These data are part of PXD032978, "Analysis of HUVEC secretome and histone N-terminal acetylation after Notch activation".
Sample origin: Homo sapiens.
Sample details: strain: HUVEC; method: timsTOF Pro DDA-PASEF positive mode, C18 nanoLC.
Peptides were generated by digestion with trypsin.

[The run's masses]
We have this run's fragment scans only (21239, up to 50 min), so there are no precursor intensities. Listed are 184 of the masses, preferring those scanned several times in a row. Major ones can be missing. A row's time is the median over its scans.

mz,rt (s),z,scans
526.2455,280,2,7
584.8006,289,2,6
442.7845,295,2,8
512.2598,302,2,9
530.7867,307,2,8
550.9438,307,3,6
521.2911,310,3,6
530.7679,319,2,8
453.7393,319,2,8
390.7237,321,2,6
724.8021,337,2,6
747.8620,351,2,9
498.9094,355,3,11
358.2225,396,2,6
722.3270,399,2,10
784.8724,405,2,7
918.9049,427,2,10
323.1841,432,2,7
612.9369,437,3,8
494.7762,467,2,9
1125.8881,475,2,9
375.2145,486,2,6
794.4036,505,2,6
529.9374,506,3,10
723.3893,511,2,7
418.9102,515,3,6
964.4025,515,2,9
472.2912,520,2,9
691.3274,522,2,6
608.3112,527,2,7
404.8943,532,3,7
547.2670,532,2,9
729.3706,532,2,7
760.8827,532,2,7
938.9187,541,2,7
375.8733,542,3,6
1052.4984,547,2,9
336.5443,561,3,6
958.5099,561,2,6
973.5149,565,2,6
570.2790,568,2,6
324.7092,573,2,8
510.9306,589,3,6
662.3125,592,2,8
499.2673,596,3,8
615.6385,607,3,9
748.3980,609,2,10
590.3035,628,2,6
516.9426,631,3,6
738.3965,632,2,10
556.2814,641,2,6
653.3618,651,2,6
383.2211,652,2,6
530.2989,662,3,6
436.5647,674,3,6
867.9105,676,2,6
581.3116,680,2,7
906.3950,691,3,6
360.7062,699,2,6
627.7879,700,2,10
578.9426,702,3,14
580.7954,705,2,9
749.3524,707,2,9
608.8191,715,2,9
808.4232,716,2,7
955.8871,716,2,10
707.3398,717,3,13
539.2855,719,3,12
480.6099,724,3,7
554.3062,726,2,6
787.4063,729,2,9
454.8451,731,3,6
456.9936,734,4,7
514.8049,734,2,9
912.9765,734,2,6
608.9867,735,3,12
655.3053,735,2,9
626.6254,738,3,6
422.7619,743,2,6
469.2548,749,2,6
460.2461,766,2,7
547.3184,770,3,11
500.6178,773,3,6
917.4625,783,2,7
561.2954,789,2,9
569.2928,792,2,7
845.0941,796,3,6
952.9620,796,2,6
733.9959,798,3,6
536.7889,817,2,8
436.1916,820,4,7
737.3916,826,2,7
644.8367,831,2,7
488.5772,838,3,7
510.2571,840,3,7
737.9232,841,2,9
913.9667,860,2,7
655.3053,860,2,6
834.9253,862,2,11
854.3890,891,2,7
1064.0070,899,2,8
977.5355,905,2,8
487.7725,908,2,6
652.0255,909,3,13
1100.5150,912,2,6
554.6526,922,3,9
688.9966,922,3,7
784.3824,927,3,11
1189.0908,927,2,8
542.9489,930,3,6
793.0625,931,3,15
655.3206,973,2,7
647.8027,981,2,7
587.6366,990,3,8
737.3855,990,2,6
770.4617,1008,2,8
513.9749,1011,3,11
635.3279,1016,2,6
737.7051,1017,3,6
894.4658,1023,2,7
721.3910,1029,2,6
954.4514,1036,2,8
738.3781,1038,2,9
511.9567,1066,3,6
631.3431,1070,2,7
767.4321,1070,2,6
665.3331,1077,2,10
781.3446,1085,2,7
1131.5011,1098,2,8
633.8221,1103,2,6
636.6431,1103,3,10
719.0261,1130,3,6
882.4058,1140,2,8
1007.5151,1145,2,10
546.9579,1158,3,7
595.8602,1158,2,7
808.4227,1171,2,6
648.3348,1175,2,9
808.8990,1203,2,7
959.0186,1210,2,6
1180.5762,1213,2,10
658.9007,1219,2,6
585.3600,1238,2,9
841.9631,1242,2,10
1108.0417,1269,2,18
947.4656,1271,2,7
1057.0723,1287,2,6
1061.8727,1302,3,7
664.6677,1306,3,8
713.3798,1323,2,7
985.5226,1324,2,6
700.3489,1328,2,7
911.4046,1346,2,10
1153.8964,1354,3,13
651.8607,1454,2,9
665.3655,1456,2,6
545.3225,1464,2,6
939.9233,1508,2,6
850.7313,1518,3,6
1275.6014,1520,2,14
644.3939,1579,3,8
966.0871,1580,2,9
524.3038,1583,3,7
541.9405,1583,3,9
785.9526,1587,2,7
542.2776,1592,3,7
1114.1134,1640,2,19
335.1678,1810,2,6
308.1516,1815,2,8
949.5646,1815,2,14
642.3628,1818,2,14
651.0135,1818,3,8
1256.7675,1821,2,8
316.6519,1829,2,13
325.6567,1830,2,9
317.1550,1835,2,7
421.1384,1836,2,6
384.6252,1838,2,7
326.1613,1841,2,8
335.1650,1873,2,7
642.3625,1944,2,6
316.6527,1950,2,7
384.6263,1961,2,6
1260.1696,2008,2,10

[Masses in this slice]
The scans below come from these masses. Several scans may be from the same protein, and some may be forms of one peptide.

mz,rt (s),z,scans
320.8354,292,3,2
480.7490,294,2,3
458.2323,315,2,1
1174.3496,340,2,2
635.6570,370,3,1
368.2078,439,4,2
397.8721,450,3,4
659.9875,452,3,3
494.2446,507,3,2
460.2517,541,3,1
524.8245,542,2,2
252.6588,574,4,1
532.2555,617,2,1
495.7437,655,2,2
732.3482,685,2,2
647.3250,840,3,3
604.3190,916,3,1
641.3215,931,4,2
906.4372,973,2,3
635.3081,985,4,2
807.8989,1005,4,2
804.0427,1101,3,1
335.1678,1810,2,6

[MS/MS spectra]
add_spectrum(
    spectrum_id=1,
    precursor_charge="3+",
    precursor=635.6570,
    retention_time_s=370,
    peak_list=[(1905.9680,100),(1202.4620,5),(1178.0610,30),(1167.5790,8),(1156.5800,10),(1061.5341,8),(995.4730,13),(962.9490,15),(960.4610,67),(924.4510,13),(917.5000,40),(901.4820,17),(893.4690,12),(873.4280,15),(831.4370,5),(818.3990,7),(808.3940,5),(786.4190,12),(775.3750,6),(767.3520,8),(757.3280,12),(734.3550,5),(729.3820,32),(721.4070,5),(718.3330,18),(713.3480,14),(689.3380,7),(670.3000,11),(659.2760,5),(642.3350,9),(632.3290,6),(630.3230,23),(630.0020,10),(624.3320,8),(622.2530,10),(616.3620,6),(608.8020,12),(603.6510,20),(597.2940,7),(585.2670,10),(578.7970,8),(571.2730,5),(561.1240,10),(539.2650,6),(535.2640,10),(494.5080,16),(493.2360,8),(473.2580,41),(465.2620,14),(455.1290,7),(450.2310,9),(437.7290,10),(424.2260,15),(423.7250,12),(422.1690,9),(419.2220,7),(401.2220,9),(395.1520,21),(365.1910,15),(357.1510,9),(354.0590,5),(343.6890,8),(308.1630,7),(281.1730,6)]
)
Peak identities:
632.3290: y6
729.3820: y7 +P
365.1910: y7 2+
873.4280: y9 +SG
960.4610: y10 +S
1156.5800: y12 +PV
578.7970: y12 2+
423.7250: b7 2+
473.2580: b8 2+ +V
Best match: KFSKEEPVSSGPEEAVGK (high, 90%)
Protein: Nucleolar protein 56 (NOP56, O00567)

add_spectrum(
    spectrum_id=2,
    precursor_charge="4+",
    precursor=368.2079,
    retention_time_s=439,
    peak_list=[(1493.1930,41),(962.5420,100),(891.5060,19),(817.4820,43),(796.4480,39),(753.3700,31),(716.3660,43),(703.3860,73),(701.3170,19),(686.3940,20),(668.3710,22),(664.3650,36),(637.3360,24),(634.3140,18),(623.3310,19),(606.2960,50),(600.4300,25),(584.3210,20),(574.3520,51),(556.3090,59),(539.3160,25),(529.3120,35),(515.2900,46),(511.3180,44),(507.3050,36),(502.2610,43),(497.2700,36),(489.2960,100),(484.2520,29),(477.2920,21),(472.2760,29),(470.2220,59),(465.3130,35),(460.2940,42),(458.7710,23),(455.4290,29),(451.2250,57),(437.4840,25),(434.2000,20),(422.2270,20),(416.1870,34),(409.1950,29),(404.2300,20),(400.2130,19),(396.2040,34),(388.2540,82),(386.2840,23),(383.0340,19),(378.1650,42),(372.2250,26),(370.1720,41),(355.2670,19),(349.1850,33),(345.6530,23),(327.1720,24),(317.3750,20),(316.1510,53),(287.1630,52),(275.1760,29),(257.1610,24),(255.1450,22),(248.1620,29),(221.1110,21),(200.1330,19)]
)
Peak identities:
275.1760: y2 +QK
388.2540: y3 +L
257.1610: y2-H2O
451.2250: b4-NH3
Best match: [-17.0265]-QKIDPEVAAFLQK (low, 45%)
Protein: Phosphomannomutase 1 (PMM1, Q92871), if the peptide is right

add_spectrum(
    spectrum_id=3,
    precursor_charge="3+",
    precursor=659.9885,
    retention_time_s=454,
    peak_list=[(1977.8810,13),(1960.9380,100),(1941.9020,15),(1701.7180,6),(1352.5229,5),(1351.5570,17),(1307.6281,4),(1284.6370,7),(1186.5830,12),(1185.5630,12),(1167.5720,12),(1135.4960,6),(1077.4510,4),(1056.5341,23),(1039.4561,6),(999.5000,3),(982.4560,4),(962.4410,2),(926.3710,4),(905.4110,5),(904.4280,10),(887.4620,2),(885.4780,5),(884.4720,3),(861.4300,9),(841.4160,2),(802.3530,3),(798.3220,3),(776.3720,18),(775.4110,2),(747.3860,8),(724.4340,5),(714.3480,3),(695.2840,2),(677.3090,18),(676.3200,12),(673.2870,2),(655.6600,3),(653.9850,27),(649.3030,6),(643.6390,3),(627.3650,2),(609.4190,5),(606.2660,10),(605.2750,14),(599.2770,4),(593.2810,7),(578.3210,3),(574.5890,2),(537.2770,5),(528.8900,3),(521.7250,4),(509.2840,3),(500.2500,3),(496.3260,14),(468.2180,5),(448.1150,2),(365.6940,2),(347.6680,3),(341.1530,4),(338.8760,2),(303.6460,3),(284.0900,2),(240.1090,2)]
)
Peak identities:
496.3260: y4
609.4190: y5 +I
724.4340: y6 +D
884.4720: y7 +C[+57.0215]
999.5000: y8 +D
500.2500: y8 2+
1056.5341: y9 +G
1185.5630: y10 +E
593.2810: y10 2+
1284.6370: y11 +V
861.4300: y15 2+
347.6680: b6 2+
982.4560: y8-NH3
1167.5720: y10-H2O
341.1530: b3-NH3
468.2180: b4-H2O
605.2750: b5-H2O
606.2660: b5-NH3
676.3200: b6-H2O
677.3090: b6-NH3
776.3720: b7-NH3
904.4280: b8-H2O
905.4110: b8-NH3
962.4410: b9-NH3
1077.4510: b10-NH3
1351.5570: b12-H2O
1352.5229: b12-NH3
1701.7180: b15-NH3
653.9850: prec-H2O 3+
448.1150: internal GDC[+57.0215]D
Best match: QQTQHAVEGDC[+57.0215]DIHVLK (very high, 99%)
Protein: Alpha-2-HS-glycoprotein (AHSG, P12763, Bos taurus), a common contaminant

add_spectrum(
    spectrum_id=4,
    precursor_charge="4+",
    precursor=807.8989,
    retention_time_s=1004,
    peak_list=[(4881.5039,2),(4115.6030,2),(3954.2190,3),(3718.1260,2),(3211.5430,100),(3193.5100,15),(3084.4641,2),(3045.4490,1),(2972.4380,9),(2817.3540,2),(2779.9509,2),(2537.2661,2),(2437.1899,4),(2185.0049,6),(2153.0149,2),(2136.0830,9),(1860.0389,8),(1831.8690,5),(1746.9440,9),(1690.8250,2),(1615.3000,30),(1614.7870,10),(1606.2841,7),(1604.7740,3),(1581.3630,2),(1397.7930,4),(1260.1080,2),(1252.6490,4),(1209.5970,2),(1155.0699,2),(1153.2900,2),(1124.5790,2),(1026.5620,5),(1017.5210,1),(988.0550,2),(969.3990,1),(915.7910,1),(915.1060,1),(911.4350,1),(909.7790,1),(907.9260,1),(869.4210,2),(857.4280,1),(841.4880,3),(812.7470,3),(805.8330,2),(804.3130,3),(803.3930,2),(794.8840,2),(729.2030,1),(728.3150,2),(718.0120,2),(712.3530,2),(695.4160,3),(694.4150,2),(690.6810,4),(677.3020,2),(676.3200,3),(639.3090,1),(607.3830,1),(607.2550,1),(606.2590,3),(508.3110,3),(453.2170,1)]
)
Peak identities:
508.3110: y4
607.3830: y5 +V
694.4150: y6 +S
841.4880: y7 +F
1026.5620: y9 +GQ
1746.9440: y15
1860.0389: y16 +I
988.0550: y17 2+ +D
812.7470: y21 3+
869.4210: y23 3+ +AV
915.1060: y24 3+ +H
2972.4380: y26 +TQ
1831.8690: b16
1124.5790: y10-NH3
1209.5970: y21-H2O 2+
606.2590: b5-NH3
676.3200: b6-H2O
677.3020: b6-NH3
453.2170: b8-NH3 2+
907.9260: b16-NH3 2+
2185.0049: b19-H2O
2817.3540: b25-NH3
803.3930: prec-H2O 4+
1614.7870: prec 2+
1615.3000: prec 2+ isotope
Best match: QQTQHAVEGDC[+57.0215]DIHVLKQDGQFSVLFTK (high, 90%)
Protein: Alpha-2-HS-glycoprotein (AHSG, P12763, Bos taurus), a common contaminant

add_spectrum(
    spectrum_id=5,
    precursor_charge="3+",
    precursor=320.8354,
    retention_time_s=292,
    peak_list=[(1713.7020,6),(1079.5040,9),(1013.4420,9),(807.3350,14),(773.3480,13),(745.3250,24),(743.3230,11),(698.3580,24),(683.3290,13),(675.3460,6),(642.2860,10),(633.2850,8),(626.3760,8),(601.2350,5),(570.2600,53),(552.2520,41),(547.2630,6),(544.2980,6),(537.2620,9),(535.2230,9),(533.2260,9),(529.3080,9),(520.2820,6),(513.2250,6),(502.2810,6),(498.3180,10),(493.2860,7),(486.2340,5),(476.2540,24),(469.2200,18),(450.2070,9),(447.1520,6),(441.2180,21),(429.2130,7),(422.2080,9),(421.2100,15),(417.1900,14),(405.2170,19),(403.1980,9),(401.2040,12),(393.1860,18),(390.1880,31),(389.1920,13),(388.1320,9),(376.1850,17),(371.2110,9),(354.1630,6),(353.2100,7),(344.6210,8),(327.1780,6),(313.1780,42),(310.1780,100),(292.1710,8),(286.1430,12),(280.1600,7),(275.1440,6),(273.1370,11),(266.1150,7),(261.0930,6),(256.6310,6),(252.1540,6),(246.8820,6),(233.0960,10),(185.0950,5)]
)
Peak identities:
310.1780: y2 +YK
441.2180: y3 +M
570.2600: y4 +E
698.3580: y5 +K
520.2820: b4
552.2520: y4-H2O
422.2080: y6-H2O 2+
403.1980: internal YKE-H2O
421.2100: internal YKE
Best match: VYKEMYK (very high, 98%)
Protein: Annexin A2 (ANXA2, P07355) (or a close relative)

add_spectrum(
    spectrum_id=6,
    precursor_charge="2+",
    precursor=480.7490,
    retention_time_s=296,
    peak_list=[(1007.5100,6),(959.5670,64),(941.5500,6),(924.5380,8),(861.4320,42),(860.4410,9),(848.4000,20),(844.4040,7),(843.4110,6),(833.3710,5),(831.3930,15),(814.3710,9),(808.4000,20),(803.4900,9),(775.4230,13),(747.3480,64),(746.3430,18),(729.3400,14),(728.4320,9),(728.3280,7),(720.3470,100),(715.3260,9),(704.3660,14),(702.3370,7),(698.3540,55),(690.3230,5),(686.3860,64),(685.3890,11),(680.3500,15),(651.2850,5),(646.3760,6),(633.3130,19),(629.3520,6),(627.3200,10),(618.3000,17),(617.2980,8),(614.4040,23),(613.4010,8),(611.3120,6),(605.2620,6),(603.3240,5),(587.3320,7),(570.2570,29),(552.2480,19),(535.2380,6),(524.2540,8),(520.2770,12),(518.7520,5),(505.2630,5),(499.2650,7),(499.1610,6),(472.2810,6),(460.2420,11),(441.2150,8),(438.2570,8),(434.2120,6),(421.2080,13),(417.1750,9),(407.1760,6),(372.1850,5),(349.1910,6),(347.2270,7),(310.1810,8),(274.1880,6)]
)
The same neutral mass as scan 5, in a different charge state and at about the same time. The peaks in common include that scan's b4, y2, y3, y4 and y5.
Peak identities:
310.1810: y2 +YK
441.2150: y3 +M
570.2570: y4 +E
698.3540: y5 +K
861.4320: y6 +Y
520.2770: b4
814.3710: b6 +MY
552.2480: y4-H2O
680.3500: y5-H2O
843.4110: y6-H2O
844.4040: y6-NH3
633.3130: b5-H2O
421.2080: internal YKE
Best match: VYKEMYK (very high, 99%)
Protein: Annexin A2 (ANXA2, P07355) (or a close relative)

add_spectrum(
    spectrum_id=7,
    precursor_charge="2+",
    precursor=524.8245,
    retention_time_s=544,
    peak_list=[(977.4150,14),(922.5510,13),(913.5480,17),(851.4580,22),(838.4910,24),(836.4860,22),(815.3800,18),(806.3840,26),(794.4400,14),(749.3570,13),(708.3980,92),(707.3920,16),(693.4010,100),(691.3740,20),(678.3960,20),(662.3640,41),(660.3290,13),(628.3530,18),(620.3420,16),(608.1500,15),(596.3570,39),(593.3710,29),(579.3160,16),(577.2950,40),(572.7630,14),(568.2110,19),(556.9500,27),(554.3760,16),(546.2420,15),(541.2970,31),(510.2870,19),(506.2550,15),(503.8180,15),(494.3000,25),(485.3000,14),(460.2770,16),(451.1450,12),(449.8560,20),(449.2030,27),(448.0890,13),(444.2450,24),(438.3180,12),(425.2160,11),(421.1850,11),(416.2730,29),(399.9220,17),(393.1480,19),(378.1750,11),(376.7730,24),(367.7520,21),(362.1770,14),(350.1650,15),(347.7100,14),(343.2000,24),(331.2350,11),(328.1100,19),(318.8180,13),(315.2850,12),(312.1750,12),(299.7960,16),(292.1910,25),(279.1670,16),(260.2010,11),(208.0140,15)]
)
Peak identities:
260.2010: y2 +LK
331.2350: y3 +A
494.3000: y4 +Y
593.3710: y5 +V
708.3980: y6 +D
836.4860: y7 +K
691.3740: y6-NH3
Best match: VLKDVYALK (very high, 99%)
Protein: Ribosome production factor 2 homolog (RPF2, Q9H7B2)

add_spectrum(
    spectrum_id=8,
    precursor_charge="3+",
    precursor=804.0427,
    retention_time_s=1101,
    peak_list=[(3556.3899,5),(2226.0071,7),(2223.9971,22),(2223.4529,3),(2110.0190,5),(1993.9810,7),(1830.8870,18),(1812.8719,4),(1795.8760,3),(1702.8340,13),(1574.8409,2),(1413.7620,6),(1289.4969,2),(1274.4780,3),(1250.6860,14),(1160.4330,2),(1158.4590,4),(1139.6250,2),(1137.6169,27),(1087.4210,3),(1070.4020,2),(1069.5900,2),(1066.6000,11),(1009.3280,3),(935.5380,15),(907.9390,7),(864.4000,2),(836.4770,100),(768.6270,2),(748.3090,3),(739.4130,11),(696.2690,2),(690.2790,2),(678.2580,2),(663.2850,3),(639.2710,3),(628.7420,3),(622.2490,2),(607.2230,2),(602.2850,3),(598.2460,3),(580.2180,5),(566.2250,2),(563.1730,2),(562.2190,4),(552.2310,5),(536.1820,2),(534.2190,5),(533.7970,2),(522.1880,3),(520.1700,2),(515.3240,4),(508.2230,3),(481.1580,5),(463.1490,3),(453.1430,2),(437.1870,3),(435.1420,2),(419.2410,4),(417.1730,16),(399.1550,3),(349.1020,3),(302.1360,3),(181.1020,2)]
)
Peak identities:
515.3240: y5
739.4130: y7 +SH
836.4770: y8 +P
935.5380: y9 +V
1066.6000: y10 +M
533.7970: y10 2+
1137.6169: y11 +A
1250.6860: y12 +L
1413.7620: y13 +Y
1702.8340: y15 +EC[+57.0215]
1830.8870: y16 +Q
1993.9810: y17 +Y
2223.9971: y19 +DD
302.1360: b3 +SVD
580.2180: b5 +DY
1160.4330: b9
1812.8719: y16-H2O
399.1550: b4-H2O
562.2190: b5-H2O
690.2790: b6-H2O
552.2310: a5
437.1870: internal C[+57.0215]YL
453.1430: internal EC[+57.0215]Y
508.2230: internal C[+57.0215]YLA
566.2250: internal EC[+57.0215]YL
Best match: SVDDYQEC[+57.0215]YLAMVPSHAVVAR (very high, 99%)
Protein: Serotransferrin (TF, Q29443, Bos taurus), a common contaminant

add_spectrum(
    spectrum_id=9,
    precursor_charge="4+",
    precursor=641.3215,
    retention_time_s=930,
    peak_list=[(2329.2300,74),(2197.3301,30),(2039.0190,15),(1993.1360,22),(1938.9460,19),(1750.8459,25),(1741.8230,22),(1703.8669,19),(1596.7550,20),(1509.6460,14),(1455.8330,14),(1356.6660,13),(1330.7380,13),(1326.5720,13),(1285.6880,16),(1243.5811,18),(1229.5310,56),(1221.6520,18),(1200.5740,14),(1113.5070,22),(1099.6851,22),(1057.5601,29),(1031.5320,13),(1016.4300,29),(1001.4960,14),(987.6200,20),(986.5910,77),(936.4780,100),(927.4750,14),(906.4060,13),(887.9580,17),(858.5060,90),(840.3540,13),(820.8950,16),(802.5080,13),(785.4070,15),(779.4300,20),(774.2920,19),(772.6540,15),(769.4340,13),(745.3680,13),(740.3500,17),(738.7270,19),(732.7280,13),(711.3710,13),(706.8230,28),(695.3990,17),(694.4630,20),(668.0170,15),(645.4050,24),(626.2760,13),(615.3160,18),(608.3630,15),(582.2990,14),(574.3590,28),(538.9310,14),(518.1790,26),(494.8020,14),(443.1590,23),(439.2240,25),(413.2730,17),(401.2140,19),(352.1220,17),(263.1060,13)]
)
Peak identities:
574.3590: y6
645.4050: y7 +A
858.5060: y10 +GGV
986.5910: y11 +K
1099.6851: y12 +L
779.4300: y16 2+
887.9580: y18 2+ +GC[+57.0215]
936.4780: y19 2+ +P
1057.5601: y21 2+ +NK
927.4750: y19-H2O 2+
Best match: SFDVNKPGC[+57.0215]EVDDLKGGVAGGSILK (high, 90%)
Protein: Eukaryotic translation initiation factor 2 subunit 3 (EIF2S3, P41091) (or a close relative)

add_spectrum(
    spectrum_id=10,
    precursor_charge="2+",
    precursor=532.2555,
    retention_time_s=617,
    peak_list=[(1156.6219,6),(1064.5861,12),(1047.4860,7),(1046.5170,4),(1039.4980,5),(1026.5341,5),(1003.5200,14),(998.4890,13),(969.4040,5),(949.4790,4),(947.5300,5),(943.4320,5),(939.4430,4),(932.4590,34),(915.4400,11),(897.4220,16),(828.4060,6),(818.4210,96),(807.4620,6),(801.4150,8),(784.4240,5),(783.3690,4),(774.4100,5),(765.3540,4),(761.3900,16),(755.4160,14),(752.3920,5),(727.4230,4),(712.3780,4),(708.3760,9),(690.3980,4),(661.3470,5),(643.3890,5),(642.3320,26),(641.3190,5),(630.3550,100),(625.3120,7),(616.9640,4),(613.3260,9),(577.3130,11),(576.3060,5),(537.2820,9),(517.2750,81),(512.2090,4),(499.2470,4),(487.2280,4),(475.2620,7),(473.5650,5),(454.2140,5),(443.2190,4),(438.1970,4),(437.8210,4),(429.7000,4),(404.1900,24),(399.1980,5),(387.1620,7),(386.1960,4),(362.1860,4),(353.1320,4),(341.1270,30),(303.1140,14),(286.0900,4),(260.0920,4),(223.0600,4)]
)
Peak identities:
404.1900: y3 +NDR
517.2750: y4 +L
630.3550: y5 +L
761.3900: y6 +M
818.4210: y7 +G
932.4590: y8 +N
303.1140: b3 +MNG
387.1620: y3-NH3
613.3260: y5-NH3
915.4400: y8-NH3
286.0900: b3-NH3
Best match: MNGMLLNDR (very high, 99%)
Protein: Polyadenylate-binding protein 1 (PABPC1, P11940) (or a close relative)

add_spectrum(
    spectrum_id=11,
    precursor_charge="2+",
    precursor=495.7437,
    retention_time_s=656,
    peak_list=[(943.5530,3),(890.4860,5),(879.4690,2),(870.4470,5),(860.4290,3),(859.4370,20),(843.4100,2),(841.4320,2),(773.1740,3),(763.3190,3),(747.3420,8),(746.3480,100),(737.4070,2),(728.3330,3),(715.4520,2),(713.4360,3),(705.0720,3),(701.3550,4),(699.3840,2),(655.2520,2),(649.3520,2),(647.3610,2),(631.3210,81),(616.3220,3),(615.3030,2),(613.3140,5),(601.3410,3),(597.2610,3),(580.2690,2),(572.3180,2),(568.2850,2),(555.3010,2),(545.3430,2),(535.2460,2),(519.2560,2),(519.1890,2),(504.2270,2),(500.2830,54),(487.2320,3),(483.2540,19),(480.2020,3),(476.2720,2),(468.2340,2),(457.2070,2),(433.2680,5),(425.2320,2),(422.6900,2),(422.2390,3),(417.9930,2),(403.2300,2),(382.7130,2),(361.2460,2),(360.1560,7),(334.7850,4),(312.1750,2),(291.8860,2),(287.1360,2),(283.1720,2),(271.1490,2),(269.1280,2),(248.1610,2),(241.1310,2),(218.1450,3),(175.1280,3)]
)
Peak identities:
403.2300: y3 +VER
500.2830: y4 +P
631.3210: y5 +M
746.3480: y6 +D
859.4370: y7 +I
360.1560: b3 +MID
287.1360: y2-NH3
483.2540: y4-NH3
613.3140: y5-H2O
728.3330: y6-H2O
841.4320: y7-H2O
487.2320: prec-NH3 2+
Best match: MIDMPVER (very high, 99%)
Protein: RNA-binding protein with serine-rich domain 1 (RNPS1, Q15287)

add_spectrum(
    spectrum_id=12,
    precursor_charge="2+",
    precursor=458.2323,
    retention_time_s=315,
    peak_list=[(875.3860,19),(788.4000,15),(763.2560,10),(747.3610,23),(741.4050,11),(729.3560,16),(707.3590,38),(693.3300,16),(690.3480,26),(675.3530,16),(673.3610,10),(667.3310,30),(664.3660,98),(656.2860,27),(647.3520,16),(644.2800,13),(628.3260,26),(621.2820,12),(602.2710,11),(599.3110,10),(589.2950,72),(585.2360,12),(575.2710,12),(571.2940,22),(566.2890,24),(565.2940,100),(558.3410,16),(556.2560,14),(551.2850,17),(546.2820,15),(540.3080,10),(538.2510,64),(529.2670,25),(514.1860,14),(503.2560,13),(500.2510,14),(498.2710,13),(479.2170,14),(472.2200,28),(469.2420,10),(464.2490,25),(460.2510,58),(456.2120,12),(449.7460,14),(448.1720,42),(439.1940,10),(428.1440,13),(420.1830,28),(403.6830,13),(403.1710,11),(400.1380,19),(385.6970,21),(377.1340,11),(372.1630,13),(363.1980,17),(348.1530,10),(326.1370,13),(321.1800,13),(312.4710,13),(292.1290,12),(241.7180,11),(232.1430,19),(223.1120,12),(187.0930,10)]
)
Peak identities:
363.1980: y3 +STR
464.2490: y4 +T
565.2940: y5 +T
664.3660: y6 +V
621.2820: b6-H2O
223.1120: a2
Best match: SYVTTSTR selected as M+1 (moderate, 80%)
Protein: Vimentin (VIM, P08670), if the peptide is right

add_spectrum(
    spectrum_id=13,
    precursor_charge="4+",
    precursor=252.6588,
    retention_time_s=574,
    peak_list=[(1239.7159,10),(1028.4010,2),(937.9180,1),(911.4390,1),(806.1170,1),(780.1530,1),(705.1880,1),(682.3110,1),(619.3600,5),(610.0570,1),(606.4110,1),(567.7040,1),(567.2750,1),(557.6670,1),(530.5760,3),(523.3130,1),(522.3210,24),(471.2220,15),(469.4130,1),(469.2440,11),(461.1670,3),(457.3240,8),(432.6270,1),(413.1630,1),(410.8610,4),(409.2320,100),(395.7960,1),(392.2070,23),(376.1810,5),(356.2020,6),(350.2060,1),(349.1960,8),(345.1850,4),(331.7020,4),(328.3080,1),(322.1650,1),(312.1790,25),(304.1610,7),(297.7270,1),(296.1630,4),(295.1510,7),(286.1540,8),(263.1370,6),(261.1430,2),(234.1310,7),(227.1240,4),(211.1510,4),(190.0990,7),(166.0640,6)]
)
Peak identities:
312.1790: y2 +HR
409.2320: y3 +P
522.3210: y4 +L
619.3600: y5 +P
295.1510: y2-NH3
392.2070: y3-NH3
Best match: IKFPLPHR (very high, 99%)
Protein: Large ribosomal subunit protein eL20 (RPL18A, Q02543)

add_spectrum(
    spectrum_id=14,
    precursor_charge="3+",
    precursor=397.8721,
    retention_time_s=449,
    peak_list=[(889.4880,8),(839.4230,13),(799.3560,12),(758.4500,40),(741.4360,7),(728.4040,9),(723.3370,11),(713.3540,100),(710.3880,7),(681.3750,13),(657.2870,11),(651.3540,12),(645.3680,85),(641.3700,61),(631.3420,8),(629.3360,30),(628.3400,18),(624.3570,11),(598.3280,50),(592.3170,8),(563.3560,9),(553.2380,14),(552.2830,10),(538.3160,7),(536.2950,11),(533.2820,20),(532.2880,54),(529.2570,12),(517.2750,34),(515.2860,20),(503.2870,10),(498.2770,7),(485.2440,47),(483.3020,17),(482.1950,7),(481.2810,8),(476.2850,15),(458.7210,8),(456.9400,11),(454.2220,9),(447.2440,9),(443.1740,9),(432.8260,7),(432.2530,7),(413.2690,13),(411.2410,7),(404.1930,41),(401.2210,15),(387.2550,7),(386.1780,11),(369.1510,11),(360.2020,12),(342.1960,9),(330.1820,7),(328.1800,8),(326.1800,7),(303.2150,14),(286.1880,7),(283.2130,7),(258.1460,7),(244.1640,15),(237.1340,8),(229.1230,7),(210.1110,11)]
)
Relative to scan 10, this peptide measures about 128.10 Da heavier. Moved by the same mass: that scan's y3 to 532.2880 (y4 here), y4 to 645.3680 (y5 here), y5 to 758.4500 (y6 here), y6 to 889.4880 (y7 here).
Peak identities:
303.2150: y2 +RK
532.2880: y4 +ND
645.3680: y5 +L
758.4500: y6 +L
889.4880: y7 +M
286.1880: y2-NH3
401.2210: y3-NH3
628.3400: y5-NH3
741.4360: y6-NH3
386.1780: internal NDR
Best match: MNGMLLNDRK (very high, 99%)
Protein: Polyadenylate-binding protein 1 (PABPC1, P11940) (or a close relative)

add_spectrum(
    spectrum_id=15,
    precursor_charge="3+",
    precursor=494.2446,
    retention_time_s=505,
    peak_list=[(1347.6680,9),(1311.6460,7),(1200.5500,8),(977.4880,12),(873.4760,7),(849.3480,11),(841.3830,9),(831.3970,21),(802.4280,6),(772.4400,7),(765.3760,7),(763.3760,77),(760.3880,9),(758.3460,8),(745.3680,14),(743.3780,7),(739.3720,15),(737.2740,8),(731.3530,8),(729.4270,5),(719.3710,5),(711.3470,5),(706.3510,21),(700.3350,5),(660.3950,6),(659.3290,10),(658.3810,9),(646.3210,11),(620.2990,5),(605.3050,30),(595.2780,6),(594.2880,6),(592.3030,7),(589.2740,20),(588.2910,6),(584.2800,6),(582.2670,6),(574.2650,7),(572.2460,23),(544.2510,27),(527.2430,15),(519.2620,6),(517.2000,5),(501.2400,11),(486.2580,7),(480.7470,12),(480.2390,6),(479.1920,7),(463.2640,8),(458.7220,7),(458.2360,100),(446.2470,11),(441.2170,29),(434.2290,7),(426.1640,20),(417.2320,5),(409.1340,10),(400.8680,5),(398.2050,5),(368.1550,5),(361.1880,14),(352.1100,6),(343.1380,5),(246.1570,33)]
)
Peak identities:
246.1570: y2 +AR
361.1880: y3 +D
458.2360: y4 +P
605.3050: y5 +F
706.3510: y6 +T
763.3760: y7 +G
745.3680: y7-H2O
368.1550: b3-H2O
426.1640: b4-NH3
572.2460: b5-H2O
700.3350: b6-H2O
758.3460: b7-NH3
Best match: QQEGFKGTFPDAR (very high, 99%)
Protein: Non-POU domain-containing octamer-binding protein (NONO, Q15233)

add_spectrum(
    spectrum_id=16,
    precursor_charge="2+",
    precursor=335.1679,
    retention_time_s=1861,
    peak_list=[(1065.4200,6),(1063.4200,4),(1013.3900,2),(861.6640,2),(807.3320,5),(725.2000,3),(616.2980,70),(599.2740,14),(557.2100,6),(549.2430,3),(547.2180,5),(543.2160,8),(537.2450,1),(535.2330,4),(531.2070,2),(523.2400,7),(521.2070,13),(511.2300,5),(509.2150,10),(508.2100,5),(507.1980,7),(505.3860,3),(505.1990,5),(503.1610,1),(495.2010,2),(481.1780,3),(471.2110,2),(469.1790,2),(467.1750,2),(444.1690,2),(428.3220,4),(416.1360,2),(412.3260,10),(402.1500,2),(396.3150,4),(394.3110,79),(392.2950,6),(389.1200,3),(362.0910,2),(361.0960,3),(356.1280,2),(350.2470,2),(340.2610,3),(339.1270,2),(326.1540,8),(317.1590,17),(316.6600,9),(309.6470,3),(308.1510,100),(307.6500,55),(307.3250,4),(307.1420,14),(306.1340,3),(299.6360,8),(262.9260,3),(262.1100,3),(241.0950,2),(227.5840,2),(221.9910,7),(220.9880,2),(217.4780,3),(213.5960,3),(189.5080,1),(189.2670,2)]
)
Peak identities: no ion series assigned
Best match: no peptide assigned

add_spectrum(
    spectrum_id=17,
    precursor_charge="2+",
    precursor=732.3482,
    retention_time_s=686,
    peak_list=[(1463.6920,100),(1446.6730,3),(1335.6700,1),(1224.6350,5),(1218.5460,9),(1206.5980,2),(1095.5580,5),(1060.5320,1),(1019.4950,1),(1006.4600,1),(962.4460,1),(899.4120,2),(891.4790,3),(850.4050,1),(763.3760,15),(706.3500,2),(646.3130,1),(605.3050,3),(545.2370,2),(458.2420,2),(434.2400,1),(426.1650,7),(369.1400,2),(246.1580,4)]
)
Compared with scan 15, this peptide measures about 17.03 Da lighter. Recurring here: scan 15's y2, y4, y5, y6 and y7.
Peak identities:
246.1580: y2 +AR
458.2420: y4 +PD
605.3050: y5 +F
706.3500: y6 +T
763.3760: y7 +G
891.4790: y8 +K
1095.5580: y10 +GF
369.1400: b3 +[-17.0265]-QQE
426.1650: b4 +G
1006.4600: b9
1218.5460: b11 +PD
1206.5980: y11-H2O
1463.6920: prec
434.2400: internal FKGT
Best match: [-17.0265]-QQEGFKGTFPDAR (very high, 99%)
Protein: Non-POU domain-containing octamer-binding protein (NONO, Q15233)

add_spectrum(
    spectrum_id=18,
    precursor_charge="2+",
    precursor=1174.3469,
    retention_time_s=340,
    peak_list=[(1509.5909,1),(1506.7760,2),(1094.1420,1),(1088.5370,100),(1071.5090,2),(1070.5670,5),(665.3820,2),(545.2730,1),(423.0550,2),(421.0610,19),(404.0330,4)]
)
Peak identities: no ion series assigned
Best match: unidentified

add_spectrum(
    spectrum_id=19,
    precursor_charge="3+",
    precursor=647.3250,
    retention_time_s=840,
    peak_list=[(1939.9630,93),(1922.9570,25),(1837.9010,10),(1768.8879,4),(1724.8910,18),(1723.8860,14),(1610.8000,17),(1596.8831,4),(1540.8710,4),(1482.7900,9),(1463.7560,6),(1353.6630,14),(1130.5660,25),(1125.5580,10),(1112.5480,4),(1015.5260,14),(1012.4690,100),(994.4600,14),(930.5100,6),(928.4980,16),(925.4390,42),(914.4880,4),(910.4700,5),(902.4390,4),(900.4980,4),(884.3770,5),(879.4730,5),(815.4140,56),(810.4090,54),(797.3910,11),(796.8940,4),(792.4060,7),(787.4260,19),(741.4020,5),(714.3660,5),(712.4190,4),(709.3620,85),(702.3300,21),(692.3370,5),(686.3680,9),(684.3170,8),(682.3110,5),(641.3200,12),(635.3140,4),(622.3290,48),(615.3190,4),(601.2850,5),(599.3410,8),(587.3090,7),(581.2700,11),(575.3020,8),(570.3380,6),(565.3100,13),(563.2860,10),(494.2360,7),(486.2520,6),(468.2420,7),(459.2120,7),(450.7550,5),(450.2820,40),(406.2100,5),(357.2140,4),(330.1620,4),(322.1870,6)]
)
Peak identities:
450.2820: y3 +FRK
565.3100: y4 +D
622.3290: y5 +G
709.3620: y6 +S
810.4090: y7 +T
925.4390: y8 +D
1012.4690: y9 +S
1125.5580: y10 +I
563.2860: y10 2+
1353.6630: y12 +DI
1610.8000: y14 +EK
1723.8860: y15 +L
575.3020: y15 3+
330.1620: b3 +TDL
459.2120: b4 +E
587.3090: b5 +K
702.3300: b6 +D
815.4140: b7 +I
928.4980: b8 +I
1015.5260: b9 +S
1130.5660: b10 +D
692.3370: y6-NH3
792.4060: y7-H2O
994.4600: y9-H2O
1463.7560: y13-H2O
796.8940: y14-H2O 2+
684.3170: b6-H2O
1112.5480: b10-H2O
900.4980: a8
641.3200: prec-H2O 3+
1939.9630: prec
357.2140: internal KDI
486.2520: internal DLEK
1724.8910: y15 isotope
Best match: TDLEKDIISDTSGDFRK (very high, 99%)
Protein: Annexin A2 (ANXA2, P07355) (or a close relative)

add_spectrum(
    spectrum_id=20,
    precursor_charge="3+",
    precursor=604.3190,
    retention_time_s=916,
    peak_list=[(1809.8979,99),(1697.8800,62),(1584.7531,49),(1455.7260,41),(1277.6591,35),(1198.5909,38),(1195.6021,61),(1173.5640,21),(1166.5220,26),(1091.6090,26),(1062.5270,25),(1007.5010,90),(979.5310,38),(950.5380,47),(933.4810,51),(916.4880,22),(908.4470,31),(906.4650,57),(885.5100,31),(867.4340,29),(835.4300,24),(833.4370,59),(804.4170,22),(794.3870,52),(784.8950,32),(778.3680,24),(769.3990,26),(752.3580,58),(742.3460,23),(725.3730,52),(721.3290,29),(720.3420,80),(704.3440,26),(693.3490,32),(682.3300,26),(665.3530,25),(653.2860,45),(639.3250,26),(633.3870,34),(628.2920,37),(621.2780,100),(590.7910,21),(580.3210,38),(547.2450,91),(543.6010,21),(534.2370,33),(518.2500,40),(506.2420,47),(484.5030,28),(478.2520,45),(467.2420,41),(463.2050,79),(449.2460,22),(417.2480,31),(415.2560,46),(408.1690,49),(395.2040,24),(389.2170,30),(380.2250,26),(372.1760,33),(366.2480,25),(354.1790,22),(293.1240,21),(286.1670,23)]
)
Peak identities:
463.2050: y4
534.2370: y5 +A
621.2780: y6 +S
720.3420: y7 +V
833.4370: y8 +I
1198.5909: y11 +HEV
1455.7260: y14 +GLS
1584.7531: y15 +E
1697.8800: y16 +I
1091.6090: b10
590.7910: y11-H2O 2+
395.2040: internal GLSH
Best match: LIEGLSHEVIVSAAC[+57.0215]GR (very high, 99%)
Protein: Protein RCC2 (RCC2, Q9P258)

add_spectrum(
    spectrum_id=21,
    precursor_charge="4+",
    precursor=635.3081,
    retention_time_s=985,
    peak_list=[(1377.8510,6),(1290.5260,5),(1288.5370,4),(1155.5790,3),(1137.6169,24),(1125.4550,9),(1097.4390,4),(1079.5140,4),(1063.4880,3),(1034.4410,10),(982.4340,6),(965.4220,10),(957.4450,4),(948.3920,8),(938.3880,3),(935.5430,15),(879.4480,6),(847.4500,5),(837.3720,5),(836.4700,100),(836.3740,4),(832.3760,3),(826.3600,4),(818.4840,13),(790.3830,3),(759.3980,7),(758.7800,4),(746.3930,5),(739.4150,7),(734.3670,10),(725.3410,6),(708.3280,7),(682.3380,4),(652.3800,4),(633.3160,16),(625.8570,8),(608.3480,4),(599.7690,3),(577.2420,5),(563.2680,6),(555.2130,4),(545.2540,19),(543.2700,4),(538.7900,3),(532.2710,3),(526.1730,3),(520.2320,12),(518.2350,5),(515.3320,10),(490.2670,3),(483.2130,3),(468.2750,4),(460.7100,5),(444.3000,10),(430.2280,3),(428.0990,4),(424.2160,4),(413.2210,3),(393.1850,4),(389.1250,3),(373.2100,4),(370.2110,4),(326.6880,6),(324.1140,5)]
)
Relative to scan 8, the neutral mass is about 128.10 Da heavier. Recurring here: scan 8's y5, y7, y8, y9 and y11. Moved by the same mass: that scan's b3 to 430.2280 (b4 here), b5 to 708.3280 (b6 here), b9 to 1288.5370 (b10 here).
Peak identities:
444.3000: y4
515.3320: y5 +A
652.3800: y6 +H
739.4150: y7 +S
370.2110: y7 2+
836.4700: y8 +P
935.5430: y9 +V
468.2750: y9 2+
1137.6169: y11 +AM
625.8570: y12 2+ +L
430.2280: b4
545.2540: b5 +D
708.3280: b6 +Y
836.3740: b7 +Q
965.4220: b8 +E
483.2130: b8 2+
1125.4550: b9 +C[+57.0215]
1288.5370: b10 +Y
948.3920: b8-NH3
393.1850: internal PSHA
Best match: KSVDDYQEC[+57.0215]YLAMVPSHAVVAR (very high, 99%)
Protein: Serotransferrin (TF, Q29443, Bos taurus), a common contaminant

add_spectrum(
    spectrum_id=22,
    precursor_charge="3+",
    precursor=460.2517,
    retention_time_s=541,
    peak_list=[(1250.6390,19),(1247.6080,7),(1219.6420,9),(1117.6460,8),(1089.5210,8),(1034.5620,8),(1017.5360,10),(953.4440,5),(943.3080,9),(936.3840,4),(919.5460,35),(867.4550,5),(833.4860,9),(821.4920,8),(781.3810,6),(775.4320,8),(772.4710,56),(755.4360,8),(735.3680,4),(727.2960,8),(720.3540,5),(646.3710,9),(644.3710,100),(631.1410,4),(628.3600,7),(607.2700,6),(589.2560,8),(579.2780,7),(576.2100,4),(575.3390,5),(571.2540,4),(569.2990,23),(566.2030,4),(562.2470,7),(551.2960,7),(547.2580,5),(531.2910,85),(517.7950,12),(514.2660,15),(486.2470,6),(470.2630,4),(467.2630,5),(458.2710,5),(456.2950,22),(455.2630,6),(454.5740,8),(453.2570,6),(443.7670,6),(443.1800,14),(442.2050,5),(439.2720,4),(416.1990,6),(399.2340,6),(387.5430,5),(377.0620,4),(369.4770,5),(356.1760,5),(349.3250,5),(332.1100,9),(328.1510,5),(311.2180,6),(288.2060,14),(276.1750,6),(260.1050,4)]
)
Peak identities:
288.2060: y2 +LR
531.2910: y4 +NE
644.3710: y5 +L
772.4710: y6 +K
919.5460: y7 +F
1034.5620: y8 +D
517.7950: y8 2+
1250.6390: y10 +DT
607.2700: b5
735.3680: b6 +K
399.2340: y3-H2O
514.2660: y4-NH3
755.4360: y6-NH3
1017.5360: y8-NH3
328.1510: b3-NH3
443.1800: b4-NH3
589.2560: b5-H2O
579.2780: a5
454.5740: prec-NH3 3+
332.1100: internal DTD
470.2630: internal LNEL
Best match: KDTDFKLNELR (very high, 99%)
Protein: Serotransferrin (TF, Q29443, Bos taurus), a common contaminant

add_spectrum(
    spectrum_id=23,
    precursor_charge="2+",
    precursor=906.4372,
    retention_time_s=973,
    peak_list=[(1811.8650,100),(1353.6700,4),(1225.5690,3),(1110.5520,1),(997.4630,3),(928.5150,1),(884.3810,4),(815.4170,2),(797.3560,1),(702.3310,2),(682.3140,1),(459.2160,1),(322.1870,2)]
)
Against scan 19, this peptide measures about 128.09 Da lighter. Shared peaks include scan 19's b4, b6, b7 and b8. Shifted by that mass: that scan's y3 to 322.1870 (y2 here), y7 to 682.3140 (y6 here), y8 to 797.3560 (y7 here), y9 to 884.3810 (y8 here), y10 to 997.4630 (y9 here).
Peak identities:
322.1870: y2 +FR
682.3140: y6
797.3560: y7 +D
884.3810: y8 +S
997.4630: y9 +I
1110.5520: y10 +I
1225.5690: y11 +D
1353.6700: y12 +K
459.2160: b4
702.3310: b6 +KD
815.4170: b7 +I
928.5150: b8 +I
1811.8650: prec
Best match: TDLEKDIISDTSGDFR (very high, 99%)
Protein: Annexin A2 (ANXA2, P07355) (or a close relative)

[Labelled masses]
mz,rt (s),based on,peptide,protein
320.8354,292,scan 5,VYKEMYK,ANXA2 (or a close relative)
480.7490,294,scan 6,VYKEMYK,ANXA2 (or a close relative)
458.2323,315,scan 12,SYVTTSTR selected as M+1 (uncertain),"VIM, if the peptide is right"
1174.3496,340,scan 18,unassigned,-
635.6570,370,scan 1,KFSKEEPVSSGPEEAVGK,NOP56
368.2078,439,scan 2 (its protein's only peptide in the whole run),[-17.0265]-QKIDPEVAAFLQK (only a guess),"PMM1, if the peptide is right (rests on one peptide)"
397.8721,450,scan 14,MNGMLLNDRK,PABPC1 (or a close relative)
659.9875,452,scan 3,QQTQHAVEGDC[+57.0215]DIHVLK,"AHSG of Bos taurus, a contaminant"
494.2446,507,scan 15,QQEGFKGTFPDAR,NONO
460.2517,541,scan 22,KDTDFKLNELR,"TF of Bos taurus, a contaminant"
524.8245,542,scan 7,VLKDVYALK,RPF2
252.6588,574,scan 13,IKFPLPHR,RPL18A
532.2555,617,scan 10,MNGMLLNDR,PABPC1 (or a close relative)
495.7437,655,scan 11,MIDMPVER,RNPS1
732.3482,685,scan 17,[-17.0265]-QQEGFKGTFPDAR,NONO
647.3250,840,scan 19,TDLEKDIISDTSGDFRK,ANXA2 (or a close relative)
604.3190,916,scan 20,LIEGLSHEVIVSAAC[+57.0215]GR,RCC2
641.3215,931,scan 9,SFDVNKPGC[+57.0215]EVDDLKGGVAGGSILK,EIF2S3 (or a close relative)
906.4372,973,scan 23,TDLEKDIISDTSGDFR,ANXA2 (or a close relative)
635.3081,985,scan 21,KSVDDYQEC[+57.0215]YLAMVPSHAVVAR,"TF of Bos taurus, a contaminant"
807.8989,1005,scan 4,QQTQHAVEGDC[+57.0215]DIHVLKQDGQFSVLFTK,"AHSG of Bos taurus, a contaminant"
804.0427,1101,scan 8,SVDDYQEC[+57.0215]YLAMVPSHAVVAR,"TF of Bos taurus, a contaminant"
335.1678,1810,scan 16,unassigned,-

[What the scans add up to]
- Scans 3 and 4: 2 peptides of Alpha-2-HS-glycoprotein (AHSG, P12763, Bos taurus), a common contaminant. These scans cover residues 104-131 of its 359 residues.
- Scans 5, 6, 19 and 23: 3 peptides of Annexin A2 (ANXA2, P07355). These scans cover residues 146-169 of its 339 residues. Each could also come from a close relative.
- Scans 8, 21 and 22: 3 peptides of Serotransferrin (TF, Q29443, Bos taurus), a common contaminant. These scans cover residues 121-131 and 256-277 of its 704 residues.
- Scans 10 and 14: 2 peptides of Polyadenylate-binding protein 1 (PABPC1, P11940). These scans cover residues 158-167 of its 636 residues. Each could also come from a close relative.